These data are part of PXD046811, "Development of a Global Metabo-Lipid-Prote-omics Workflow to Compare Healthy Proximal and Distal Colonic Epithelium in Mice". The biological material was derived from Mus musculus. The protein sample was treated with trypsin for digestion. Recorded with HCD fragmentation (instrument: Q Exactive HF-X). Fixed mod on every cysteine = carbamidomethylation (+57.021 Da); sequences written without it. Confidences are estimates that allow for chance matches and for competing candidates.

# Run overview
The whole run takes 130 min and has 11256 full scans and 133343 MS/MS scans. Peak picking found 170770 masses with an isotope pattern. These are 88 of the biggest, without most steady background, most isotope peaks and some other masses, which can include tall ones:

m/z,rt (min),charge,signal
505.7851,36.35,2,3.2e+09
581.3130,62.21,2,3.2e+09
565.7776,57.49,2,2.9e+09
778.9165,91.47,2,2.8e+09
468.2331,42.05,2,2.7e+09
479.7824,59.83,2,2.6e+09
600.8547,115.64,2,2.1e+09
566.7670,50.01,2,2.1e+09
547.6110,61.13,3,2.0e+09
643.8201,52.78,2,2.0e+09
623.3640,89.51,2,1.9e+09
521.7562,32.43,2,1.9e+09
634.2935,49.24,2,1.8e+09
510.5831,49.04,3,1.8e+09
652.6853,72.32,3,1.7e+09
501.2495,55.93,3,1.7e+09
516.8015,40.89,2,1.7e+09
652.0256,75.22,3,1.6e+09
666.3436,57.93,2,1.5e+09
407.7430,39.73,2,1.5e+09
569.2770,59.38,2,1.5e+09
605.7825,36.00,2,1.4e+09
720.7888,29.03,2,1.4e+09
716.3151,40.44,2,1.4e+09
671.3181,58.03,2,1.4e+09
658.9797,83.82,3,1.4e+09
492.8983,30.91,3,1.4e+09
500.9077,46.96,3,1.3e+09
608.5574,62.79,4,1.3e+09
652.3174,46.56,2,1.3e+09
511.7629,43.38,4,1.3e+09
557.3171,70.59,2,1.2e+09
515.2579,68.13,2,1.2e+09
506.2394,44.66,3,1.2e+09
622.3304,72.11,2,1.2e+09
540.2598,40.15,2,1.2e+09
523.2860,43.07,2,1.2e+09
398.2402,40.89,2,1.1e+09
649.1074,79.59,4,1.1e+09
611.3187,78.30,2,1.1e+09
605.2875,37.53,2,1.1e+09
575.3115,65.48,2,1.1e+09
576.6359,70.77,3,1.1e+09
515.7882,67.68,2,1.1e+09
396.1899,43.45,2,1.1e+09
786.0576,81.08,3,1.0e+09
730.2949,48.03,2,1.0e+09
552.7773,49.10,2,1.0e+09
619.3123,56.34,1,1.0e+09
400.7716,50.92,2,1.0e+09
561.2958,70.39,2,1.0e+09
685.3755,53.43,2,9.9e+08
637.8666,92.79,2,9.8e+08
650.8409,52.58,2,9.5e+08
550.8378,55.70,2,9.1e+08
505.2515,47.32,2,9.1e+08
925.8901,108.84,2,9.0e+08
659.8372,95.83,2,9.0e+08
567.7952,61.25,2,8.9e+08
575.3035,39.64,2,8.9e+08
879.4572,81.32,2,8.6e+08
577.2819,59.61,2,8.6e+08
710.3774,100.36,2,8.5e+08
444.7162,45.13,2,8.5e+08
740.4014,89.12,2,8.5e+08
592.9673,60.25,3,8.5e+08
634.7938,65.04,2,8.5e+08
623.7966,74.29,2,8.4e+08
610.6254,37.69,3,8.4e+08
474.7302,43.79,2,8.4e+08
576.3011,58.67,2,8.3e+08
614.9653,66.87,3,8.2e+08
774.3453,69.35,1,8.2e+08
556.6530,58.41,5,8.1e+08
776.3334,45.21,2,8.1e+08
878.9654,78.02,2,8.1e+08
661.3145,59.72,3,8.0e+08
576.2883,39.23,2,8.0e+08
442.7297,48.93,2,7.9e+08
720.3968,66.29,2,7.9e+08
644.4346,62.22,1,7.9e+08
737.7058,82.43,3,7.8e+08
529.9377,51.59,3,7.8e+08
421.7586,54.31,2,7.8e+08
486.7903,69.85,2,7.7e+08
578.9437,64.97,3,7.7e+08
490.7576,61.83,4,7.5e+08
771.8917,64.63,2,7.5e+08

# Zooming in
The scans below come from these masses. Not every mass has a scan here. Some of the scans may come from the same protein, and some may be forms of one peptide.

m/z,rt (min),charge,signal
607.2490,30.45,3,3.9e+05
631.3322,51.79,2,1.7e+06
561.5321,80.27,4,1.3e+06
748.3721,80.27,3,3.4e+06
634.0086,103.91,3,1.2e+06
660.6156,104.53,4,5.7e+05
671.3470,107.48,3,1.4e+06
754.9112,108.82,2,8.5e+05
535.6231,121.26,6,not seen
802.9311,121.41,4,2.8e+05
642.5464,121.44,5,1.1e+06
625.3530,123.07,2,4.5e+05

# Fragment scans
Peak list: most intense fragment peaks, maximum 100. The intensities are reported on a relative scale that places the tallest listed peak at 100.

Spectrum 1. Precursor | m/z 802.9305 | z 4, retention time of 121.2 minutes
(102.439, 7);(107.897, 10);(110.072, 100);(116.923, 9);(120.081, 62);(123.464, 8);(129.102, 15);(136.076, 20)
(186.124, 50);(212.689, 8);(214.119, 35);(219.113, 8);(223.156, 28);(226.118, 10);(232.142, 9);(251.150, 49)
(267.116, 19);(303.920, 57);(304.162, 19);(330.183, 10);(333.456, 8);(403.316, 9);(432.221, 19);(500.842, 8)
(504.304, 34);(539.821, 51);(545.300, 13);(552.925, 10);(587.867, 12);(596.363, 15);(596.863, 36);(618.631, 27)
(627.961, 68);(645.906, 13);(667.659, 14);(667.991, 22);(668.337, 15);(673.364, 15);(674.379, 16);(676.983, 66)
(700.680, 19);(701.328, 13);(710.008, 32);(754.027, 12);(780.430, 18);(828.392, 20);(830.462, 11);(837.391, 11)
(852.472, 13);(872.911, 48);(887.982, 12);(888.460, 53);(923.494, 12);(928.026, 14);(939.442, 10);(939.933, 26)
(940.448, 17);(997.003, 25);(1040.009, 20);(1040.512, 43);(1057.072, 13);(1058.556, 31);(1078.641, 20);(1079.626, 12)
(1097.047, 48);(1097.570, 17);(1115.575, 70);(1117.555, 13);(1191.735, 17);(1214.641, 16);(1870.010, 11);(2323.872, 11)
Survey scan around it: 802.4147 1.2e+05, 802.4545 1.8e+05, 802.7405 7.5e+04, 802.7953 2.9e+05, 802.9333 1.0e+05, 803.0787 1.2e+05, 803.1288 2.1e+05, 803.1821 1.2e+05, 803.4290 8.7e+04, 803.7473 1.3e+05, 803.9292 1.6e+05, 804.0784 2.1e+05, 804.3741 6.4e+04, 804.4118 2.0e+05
Annotated peaks: no ion series assigned
Hits: no confident match

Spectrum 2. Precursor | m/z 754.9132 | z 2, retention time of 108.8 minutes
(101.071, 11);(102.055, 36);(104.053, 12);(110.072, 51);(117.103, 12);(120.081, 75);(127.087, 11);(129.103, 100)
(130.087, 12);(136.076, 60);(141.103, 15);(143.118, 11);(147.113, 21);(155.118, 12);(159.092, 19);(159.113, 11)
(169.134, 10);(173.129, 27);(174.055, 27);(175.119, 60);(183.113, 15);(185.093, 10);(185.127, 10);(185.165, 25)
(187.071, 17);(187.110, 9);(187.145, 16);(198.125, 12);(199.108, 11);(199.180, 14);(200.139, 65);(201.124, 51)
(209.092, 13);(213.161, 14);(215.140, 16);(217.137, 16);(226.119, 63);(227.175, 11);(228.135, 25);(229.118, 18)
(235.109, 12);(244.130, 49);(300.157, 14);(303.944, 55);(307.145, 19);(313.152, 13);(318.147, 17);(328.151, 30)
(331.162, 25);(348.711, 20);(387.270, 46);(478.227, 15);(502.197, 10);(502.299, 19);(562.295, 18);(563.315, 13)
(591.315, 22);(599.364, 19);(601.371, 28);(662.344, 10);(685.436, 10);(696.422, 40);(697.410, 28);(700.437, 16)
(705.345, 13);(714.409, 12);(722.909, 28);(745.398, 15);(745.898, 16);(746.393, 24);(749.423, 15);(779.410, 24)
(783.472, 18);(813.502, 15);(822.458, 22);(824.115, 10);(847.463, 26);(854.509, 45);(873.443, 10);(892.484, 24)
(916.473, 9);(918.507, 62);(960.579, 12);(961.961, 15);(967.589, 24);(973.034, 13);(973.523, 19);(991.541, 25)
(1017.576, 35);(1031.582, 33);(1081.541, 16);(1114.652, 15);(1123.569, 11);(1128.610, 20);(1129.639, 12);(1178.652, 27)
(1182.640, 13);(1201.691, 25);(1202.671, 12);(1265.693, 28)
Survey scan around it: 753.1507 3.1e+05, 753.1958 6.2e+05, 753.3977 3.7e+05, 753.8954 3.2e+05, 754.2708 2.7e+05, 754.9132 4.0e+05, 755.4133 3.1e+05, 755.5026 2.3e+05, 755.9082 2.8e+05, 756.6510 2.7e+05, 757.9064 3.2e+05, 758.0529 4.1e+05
Annotated peaks: 104.053: immonium M; 120.081: immonium F; 175.119: y1; 226.119: b2-H2O; 244.130: b2; 313.152: b3-H2O; 318.147: internal-AM[Oxidation]V; 331.162: b3; 387.270: y3; 478.227: b4; 502.299: y4; 563.315: a5; 591.315: b5; 601.371: y5; 662.344: b6; 697.410: y12 2+; 700.437: y6; 722.909: parent-CH4SO 2+; 745.898: parent-H2O 2+; 746.393: parent-NH3 2+; 783.472: y7-CH4SO; 847.463: y7; 854.509: y8-CH4SO; 918.507: y8; 967.589: y9-CH4SO; 1031.582: y9; 1178.652: y10; 1201.691: y11-CH4SO; 1265.693: y11
Hits: {"DKSFLAM[Oxidation]VVDIVR": "secure, 99%"}
Source protein: Pyridoxal kinase (Pdxk, Q8K183)

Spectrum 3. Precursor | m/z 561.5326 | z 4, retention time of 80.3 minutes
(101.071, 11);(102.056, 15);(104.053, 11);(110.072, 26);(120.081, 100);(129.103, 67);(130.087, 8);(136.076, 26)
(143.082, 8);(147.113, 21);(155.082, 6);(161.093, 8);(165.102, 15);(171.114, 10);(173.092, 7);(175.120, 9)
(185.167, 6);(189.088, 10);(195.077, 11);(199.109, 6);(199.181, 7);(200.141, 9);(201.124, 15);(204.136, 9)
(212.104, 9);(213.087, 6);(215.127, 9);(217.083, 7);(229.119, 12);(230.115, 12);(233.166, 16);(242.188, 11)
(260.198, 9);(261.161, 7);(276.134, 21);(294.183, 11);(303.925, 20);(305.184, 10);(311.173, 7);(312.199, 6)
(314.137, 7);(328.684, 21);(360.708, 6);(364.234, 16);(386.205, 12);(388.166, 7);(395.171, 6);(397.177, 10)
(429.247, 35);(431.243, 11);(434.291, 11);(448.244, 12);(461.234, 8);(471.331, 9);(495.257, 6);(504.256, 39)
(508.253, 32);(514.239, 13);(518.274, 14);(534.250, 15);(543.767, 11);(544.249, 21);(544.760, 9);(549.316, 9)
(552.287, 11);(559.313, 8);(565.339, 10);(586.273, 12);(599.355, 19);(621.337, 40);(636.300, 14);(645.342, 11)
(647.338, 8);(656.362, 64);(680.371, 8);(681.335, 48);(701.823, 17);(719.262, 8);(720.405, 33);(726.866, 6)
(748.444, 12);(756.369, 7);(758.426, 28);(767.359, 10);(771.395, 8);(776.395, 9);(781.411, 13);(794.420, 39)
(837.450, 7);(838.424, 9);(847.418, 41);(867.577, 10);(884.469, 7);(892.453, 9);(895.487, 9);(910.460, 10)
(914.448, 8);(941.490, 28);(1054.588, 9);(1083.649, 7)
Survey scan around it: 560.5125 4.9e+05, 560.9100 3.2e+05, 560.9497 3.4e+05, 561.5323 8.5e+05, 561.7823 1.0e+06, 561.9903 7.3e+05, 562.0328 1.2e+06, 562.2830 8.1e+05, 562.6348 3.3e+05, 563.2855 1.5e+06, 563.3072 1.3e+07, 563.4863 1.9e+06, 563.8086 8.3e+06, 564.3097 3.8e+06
Annotated peaks: 101.071: immonium Q; 102.056: immonium E; 104.053: immonium M; 110.072: immonium H; 120.081: immonium F; 129.103: y1-H2O; 130.087: y1-NH3; 136.076: immonium Y; 147.113: y1; 242.188: b2; 294.183: y2; 314.137: internal-PTD; 431.243: y3; 518.274: y4; 586.273: b10-H2O 2+; 681.335: y5; 719.262: internal-PTDEEM[Oxidation]; 794.420: y6; 941.490: y7; 1054.588: y8
Hits: {"LKTQPTDEEM[Oxidation]LFIYSHFK": "secure, 99%"}
Source protein: Acyl-CoA-binding protein (Dbi, P31786)

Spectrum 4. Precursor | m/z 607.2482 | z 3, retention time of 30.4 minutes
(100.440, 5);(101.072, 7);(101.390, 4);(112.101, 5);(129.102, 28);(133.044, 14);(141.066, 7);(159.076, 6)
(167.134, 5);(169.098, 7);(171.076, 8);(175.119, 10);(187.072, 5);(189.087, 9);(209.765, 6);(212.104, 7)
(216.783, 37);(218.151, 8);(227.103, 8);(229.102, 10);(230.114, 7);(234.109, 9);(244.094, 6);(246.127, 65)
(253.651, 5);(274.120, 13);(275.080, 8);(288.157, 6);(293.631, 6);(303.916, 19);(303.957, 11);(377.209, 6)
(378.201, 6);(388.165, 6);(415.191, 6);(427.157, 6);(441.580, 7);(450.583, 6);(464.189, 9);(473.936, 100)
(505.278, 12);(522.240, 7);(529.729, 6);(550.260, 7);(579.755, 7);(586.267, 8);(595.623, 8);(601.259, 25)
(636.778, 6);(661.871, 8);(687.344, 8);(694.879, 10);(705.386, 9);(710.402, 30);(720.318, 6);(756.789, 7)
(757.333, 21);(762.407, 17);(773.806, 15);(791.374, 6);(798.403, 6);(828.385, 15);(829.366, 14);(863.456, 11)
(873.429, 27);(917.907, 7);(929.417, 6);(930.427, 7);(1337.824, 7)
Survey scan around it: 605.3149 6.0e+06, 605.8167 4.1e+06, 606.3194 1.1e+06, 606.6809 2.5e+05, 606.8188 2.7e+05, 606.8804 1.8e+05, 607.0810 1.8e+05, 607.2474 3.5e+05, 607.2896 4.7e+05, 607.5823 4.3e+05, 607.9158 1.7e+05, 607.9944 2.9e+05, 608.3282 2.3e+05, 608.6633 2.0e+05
Annotated peaks: 133.044: a1; 175.119: y1; 212.104: internal-TAG-H2O; 230.114: internal-TAG; 246.127: a2; 274.120: b2; 388.165: b3; 464.189: y3; 522.240: y9 2+; 579.755: y10 2+; 601.259: y4; 636.778: y11 2+; 757.333: y6; 773.806: y13 2+; 828.385: y7; 929.417: y8; 930.427: y8 isotope
Hits: {"CLNCNDNTAGVHCER": "secure, 99%"}
Source protein: Laminin subunit gamma-2 (Lamc2, Q61092)

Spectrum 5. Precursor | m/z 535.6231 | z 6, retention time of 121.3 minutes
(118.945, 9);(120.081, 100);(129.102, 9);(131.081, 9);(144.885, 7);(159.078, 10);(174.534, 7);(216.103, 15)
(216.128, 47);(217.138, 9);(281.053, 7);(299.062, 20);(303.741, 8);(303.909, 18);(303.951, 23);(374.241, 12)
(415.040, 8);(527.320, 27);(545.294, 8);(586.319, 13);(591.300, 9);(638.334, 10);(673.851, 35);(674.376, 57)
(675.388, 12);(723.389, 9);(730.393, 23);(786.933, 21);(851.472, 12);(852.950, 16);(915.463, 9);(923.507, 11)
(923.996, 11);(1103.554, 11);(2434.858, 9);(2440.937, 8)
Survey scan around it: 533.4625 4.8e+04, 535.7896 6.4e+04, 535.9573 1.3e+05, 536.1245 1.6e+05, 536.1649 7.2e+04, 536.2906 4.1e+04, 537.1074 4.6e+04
Annotated peaks: 120.081: immonium F; 129.102: y1-H2O; 131.081: internal-GT-CO; 159.078: internal-GT; 374.241: y3; 527.320: b5; 545.294: y9 2+; 586.319: y5; 638.334: y10 2+; 673.851: y11 2+; 674.376: b6; 723.389: y6; 730.393: y12 2+; 786.933: y13 2+; 851.472: y7; 923.507: y16 2+; 1103.554: b11
Hits: {"KVEAVFVGTGDLFAAMLLAWTHKHPDNLK": "probable, 90%"}
Source protein: Pyridoxal kinase (Pdxk, Q8K183)

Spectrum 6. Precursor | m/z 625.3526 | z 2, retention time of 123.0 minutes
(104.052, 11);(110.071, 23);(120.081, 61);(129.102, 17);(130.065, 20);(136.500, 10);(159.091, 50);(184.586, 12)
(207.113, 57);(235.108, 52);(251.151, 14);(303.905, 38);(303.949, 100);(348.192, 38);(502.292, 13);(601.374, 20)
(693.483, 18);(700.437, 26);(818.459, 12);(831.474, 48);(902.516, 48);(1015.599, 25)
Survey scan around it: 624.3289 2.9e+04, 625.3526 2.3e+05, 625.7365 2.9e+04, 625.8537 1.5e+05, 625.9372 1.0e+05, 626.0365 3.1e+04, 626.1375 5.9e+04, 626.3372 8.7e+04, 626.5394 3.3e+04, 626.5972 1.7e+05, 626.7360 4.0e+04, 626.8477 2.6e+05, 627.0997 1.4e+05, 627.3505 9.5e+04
Against scan 2, this peptide measures about 259.12 Da lighter. Recurring here: scan 2's y4, y5 and y6.
Annotated peaks: 104.052: immonium M; 120.081: immonium F; 207.113: a2; 235.108: b2; 348.192: b3; 502.292: y4; 601.374: y5; 700.437: y6; 831.474: y7; 902.516: y8; 1015.599: y9
Hits: {"SFLAMVVDIVR": "secure, 99%"}
Source protein: Pyridoxal kinase (Pdxk, Q8K183)

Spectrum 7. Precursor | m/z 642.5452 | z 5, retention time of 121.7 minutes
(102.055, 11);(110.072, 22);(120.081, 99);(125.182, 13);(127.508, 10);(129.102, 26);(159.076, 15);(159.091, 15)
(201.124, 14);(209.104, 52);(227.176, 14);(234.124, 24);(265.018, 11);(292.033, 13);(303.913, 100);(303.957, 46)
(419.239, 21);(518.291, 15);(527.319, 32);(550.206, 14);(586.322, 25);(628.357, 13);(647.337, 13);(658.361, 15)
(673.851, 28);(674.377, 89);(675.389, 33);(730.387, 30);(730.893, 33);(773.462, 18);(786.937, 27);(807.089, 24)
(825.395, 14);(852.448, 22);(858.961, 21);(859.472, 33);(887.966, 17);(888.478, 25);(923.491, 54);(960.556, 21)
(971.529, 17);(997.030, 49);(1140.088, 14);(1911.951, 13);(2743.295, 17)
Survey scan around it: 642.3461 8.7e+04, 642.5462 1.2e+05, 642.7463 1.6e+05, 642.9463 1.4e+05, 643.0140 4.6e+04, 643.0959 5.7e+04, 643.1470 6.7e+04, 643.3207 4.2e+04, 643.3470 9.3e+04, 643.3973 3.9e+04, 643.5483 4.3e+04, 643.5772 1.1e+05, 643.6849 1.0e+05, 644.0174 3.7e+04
Same neutral mass as scan 5, in a different charge state and at about the same time. The peaks in common include that scan's b5, b6, y5, y11 2+, y12 2+, y13 2+ and y16 2+.
Annotated peaks: 102.055: immonium E; 110.072: immonium H; 120.081: immonium F; 129.102: y1-H2O; 159.076: internal-GT; 159.091: immonium W; 227.176: internal-LL; 527.319: b5; 586.322: y5; 673.851: y11 2+; 674.377: b6; 730.387: y12 2+; 730.893: y12 2+ isotope; 773.462: b7; 786.937: y13 2+; 852.448: y14 2+; 887.966: y15 2+; 923.491: y16 2+; 971.529: b10-NH3; 997.030: y17 2+
Hits: {"KVEAVFVGTGDLFAAMLLAWTHKHPDNLK": "probable, 90%"}
Source protein: Pyridoxal kinase (Pdxk, Q8K183)

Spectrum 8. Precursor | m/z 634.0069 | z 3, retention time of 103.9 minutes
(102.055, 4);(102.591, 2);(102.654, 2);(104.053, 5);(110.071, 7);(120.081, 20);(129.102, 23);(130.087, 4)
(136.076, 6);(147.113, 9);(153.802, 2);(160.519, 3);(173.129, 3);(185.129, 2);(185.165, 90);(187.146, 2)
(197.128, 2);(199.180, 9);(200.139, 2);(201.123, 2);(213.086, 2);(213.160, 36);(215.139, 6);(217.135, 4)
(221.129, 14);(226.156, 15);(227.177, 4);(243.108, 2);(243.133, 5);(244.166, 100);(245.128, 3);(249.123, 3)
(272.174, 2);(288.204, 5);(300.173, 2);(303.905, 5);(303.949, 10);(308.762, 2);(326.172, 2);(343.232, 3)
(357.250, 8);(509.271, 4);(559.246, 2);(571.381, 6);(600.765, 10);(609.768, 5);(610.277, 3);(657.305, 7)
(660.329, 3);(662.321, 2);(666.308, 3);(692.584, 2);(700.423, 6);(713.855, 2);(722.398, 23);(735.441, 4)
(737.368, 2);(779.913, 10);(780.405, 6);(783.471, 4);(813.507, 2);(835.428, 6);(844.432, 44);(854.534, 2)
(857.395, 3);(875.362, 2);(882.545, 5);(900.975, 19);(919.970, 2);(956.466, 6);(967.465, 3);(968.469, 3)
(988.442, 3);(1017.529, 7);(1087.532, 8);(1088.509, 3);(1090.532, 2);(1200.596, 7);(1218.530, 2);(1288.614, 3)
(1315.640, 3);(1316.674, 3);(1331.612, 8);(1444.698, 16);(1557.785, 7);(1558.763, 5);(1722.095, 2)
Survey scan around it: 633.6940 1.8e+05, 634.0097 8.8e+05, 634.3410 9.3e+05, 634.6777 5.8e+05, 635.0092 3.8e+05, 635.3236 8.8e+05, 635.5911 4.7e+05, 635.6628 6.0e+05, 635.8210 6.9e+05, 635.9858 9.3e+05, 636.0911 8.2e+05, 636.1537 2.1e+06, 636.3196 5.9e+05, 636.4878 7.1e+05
Annotated peaks: 102.055: immonium E; 104.053: immonium M; 129.102: y1-H2O; 130.087: y1-NH3; 147.113: y1; 185.165: a2; 187.146: internal-TL-CO; 197.128: internal-TL-H2O; 199.180: internal-LI-CO; 213.160: b2; 215.139: internal-TL; 226.156: y2-H2O; 227.177: internal-LI; 243.133: internal-LE; 244.166: y2; 357.250: y3; 571.381: y5; 700.423: y6; 722.398: y12 2+; 779.913: y13 2+; 813.507: y7; 835.428: y14-H2O 2+; 844.432: y14 2+; 900.975: y15 2+; 956.466: b8; 1200.596: b10
Hits: {"VLEDVREDMLETLIPK": "secure, 99%"}
Source protein: G-patch domain and KOW motifs-containing protein (Gpkow, Q56A08)

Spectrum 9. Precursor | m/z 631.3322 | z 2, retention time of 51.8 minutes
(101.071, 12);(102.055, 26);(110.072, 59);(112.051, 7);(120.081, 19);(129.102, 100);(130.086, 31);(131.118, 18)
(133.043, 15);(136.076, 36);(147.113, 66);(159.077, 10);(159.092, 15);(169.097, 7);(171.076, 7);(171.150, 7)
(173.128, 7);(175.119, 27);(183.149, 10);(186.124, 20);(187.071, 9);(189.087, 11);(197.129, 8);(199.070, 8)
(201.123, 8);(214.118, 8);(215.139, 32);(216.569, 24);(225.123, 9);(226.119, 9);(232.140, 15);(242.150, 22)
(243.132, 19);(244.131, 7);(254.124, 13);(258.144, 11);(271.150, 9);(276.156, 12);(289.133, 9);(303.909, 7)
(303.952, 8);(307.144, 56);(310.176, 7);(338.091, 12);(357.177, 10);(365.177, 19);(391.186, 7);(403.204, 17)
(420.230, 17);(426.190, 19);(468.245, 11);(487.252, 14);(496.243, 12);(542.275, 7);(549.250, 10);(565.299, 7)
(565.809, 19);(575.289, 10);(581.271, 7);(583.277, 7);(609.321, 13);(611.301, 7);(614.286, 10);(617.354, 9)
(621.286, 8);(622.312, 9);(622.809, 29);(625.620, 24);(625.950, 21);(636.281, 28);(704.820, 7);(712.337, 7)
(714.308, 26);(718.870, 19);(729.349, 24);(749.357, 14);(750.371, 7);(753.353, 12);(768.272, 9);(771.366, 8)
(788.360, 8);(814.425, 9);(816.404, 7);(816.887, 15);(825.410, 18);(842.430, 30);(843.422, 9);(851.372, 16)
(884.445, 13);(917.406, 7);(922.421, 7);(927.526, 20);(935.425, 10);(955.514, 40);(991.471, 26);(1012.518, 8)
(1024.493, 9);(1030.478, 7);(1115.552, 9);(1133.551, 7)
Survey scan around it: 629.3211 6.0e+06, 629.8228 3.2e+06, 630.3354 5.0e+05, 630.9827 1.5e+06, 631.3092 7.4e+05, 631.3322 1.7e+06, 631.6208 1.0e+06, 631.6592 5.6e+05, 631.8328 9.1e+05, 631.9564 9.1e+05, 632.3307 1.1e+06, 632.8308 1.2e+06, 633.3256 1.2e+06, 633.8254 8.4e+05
Annotated peaks: 101.071: immonium Q; 129.102: y1-H2O; 130.086: y1-NH3; 133.043: immonium C(cam); 147.113: y1; 289.133: y2-H2O; 307.144: y2; 365.177: b6 2+; 403.204: y3-NH3; 420.230: y3; 583.277: b5-H2O; 729.349: b6; 825.410: b7-NH3; 842.430: b7; 927.526: a8; 955.514: b8; 1115.552: b9
Hits: {"RGCINQLLCK": "secure, 99%"}
Source protein: Selenoprotein P (Selenop, P70274)

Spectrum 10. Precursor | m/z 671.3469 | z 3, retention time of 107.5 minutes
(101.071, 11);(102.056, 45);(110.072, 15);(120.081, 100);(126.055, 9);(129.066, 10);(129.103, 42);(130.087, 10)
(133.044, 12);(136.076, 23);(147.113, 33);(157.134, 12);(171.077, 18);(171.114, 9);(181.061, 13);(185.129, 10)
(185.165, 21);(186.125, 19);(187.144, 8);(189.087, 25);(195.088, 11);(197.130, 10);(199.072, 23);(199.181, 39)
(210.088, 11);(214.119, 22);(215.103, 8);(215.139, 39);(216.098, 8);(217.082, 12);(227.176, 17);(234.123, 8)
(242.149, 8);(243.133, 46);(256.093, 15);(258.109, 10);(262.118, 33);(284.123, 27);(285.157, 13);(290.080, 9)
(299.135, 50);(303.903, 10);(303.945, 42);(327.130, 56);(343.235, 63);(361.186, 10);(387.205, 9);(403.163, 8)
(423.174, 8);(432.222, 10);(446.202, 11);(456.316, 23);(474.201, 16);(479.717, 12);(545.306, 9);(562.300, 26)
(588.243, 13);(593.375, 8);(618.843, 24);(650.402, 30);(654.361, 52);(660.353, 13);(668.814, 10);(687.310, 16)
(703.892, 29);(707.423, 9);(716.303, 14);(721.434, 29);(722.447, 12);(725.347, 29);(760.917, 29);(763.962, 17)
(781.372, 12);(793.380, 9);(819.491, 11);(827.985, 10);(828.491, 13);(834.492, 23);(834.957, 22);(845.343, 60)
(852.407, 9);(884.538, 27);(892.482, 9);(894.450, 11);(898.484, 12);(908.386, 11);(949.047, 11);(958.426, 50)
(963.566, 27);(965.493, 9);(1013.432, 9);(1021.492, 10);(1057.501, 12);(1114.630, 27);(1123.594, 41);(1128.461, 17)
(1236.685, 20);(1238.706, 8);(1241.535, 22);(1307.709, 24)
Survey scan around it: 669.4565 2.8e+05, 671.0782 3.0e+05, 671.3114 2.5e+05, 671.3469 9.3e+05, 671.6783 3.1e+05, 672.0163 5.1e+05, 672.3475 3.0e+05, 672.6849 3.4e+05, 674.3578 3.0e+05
Annotated peaks: 101.071: internal-GA-CO; 102.056: a1; 110.072: immonium H; 120.081: immonium F; 129.066: internal-GA; 129.103: y1-H2O; 130.087: y1-NH3; 133.044: immonium C(cam); 147.113: y1; 157.134: internal-AL-CO; 171.114: internal-VA; 185.129: internal-AL; 186.125: internal-NV-CO; 189.087: a2; 195.088: internal-GH; 197.130: internal-PV; 199.072: b2-H2O; 214.119: internal-NV; 215.139: internal-EL-CO; 216.098: internal-SGA; 217.082: b2; 234.123: internal-FN-CO; 242.149: internal-LAG; 243.133: internal-EL; 256.093: b3-H2O; 262.118: internal-FN; 285.157: internal-NVA; 290.080: internal-CE; 327.130: b4-H2O; 343.235: y3; 361.186: internal-FNV; 403.163: internal-LCE; 432.222: internal-AFNV; 456.316: y4; 474.201: b5-H2O; 562.300: y10 2+; 588.243: b6-H2O; 593.375: y5; 618.843: y11 2+; 650.402: y6; 654.361: y12 2+; 687.310: b7-H2O; 703.892: y13 2+; 721.434: y7; 760.917: y14 2+; 898.484: y17 2+; 963.566: y9; 1123.594: y10; 1236.685: y11; 1307.709: y12
Hits: {"ESGAFNVALCELAGHLPVK": "secure, 99%"}
Source protein: GDP-D-glucose phosphorylase 1 (Gdpgp1, Q3TLS3)

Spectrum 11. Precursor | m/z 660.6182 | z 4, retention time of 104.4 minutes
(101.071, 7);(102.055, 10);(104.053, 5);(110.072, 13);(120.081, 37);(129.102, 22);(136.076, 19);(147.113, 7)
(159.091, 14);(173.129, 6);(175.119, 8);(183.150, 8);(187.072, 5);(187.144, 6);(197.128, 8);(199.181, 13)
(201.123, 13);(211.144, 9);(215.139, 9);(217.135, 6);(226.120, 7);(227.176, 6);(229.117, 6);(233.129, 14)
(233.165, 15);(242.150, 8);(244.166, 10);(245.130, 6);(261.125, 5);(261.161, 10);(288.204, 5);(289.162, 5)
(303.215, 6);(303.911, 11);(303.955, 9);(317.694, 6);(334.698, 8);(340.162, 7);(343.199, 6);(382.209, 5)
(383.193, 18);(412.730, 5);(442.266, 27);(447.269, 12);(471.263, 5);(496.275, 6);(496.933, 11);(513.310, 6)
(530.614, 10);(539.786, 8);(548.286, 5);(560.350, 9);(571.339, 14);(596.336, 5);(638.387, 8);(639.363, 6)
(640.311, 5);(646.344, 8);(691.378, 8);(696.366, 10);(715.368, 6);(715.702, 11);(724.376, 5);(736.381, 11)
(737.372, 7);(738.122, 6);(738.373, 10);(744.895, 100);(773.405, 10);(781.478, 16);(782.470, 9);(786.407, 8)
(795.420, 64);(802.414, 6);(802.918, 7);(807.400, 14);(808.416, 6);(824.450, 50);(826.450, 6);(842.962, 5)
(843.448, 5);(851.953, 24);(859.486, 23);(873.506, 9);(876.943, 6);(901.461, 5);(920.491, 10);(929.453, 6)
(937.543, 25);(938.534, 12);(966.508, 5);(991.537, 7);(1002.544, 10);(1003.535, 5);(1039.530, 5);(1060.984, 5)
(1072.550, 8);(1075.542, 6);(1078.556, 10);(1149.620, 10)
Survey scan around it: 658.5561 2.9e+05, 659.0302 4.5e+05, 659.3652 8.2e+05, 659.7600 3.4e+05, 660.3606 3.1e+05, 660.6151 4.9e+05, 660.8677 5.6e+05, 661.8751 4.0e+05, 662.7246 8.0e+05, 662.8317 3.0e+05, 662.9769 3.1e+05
Annotated peaks: 101.071: immonium Q; 102.055: immonium E; 120.081: immonium F; 129.102: y1-H2O; 147.113: y1; 173.129: internal-LS-CO; 187.072: internal-AD; 187.144: internal-IT-CO; 197.128: internal-VP; 199.181: internal-II-CO; 201.123: internal-LS; 215.139: internal-IT; 226.120: b2-H2O; 227.176: internal-II; 229.117: internal-DI; 261.161: b5-H2O 2+; 303.215: y2; 340.162: internal-PNQ; 343.199: b3; 383.193: internal-PVAD; 412.730: b8 2+; 442.266: b4; 447.269: y4; 496.275: internal-PVADI; 496.933: y13 3+; 530.614: y14 3+; 560.350: y5; 638.387: b6; 696.366: y12 2+; 736.381: y13-NH3 2+; 744.895: y13 2+; 786.407: y14-H2O 2+; 795.420: y14 2+; 824.450: b8; 842.962: y15-H2O 2+; 843.448: y15-NH3 2+; 851.953: y15 2+; 873.506: y8; 937.543: b9; 1002.544: y9; 1149.620: y10
Hits: {"DKVVPVADIITPNQFEAELLSGRK": "secure, 99%"}
Source protein: Pyridoxal kinase (Pdxk, Q8K183)

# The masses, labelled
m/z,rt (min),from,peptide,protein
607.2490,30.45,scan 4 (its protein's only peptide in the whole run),CLNCNDNTAGVHCER,Lamc2 (rests on one peptide)
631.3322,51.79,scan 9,RGCINQLLCK,Selenop
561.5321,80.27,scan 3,LKTQPTDEEM[Oxidation]LFIYSHFK,Dbi
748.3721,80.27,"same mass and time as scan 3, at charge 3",LKTQPTDEEM[Oxidation]LFIYSHFK,Dbi
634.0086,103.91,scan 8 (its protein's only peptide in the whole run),VLEDVREDMLETLIPK,Gpkow (rests on one peptide)
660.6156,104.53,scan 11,DKVVPVADIITPNQFEAELLSGRK,Pdxk
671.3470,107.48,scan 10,ESGAFNVALCELAGHLPVK,Gdpgp1
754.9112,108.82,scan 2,DKSFLAM[Oxidation]VVDIVR,Pdxk
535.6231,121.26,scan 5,KVEAVFVGTGDLFAAMLLAWTHKHPDNLK,Pdxk
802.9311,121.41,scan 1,unknown,-
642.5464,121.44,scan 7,KVEAVFVGTGDLFAAMLLAWTHKHPDNLK,Pdxk
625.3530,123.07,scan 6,SFLAMVVDIVR,Pdxk

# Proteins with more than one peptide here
- Scans 2, 5, 6, 7 and 11: 4 peptides of Pyridoxal kinase (Pdxk, Q8K183). These scans cover residues 87-99, 138-161 and 225-253 of its 312 residues.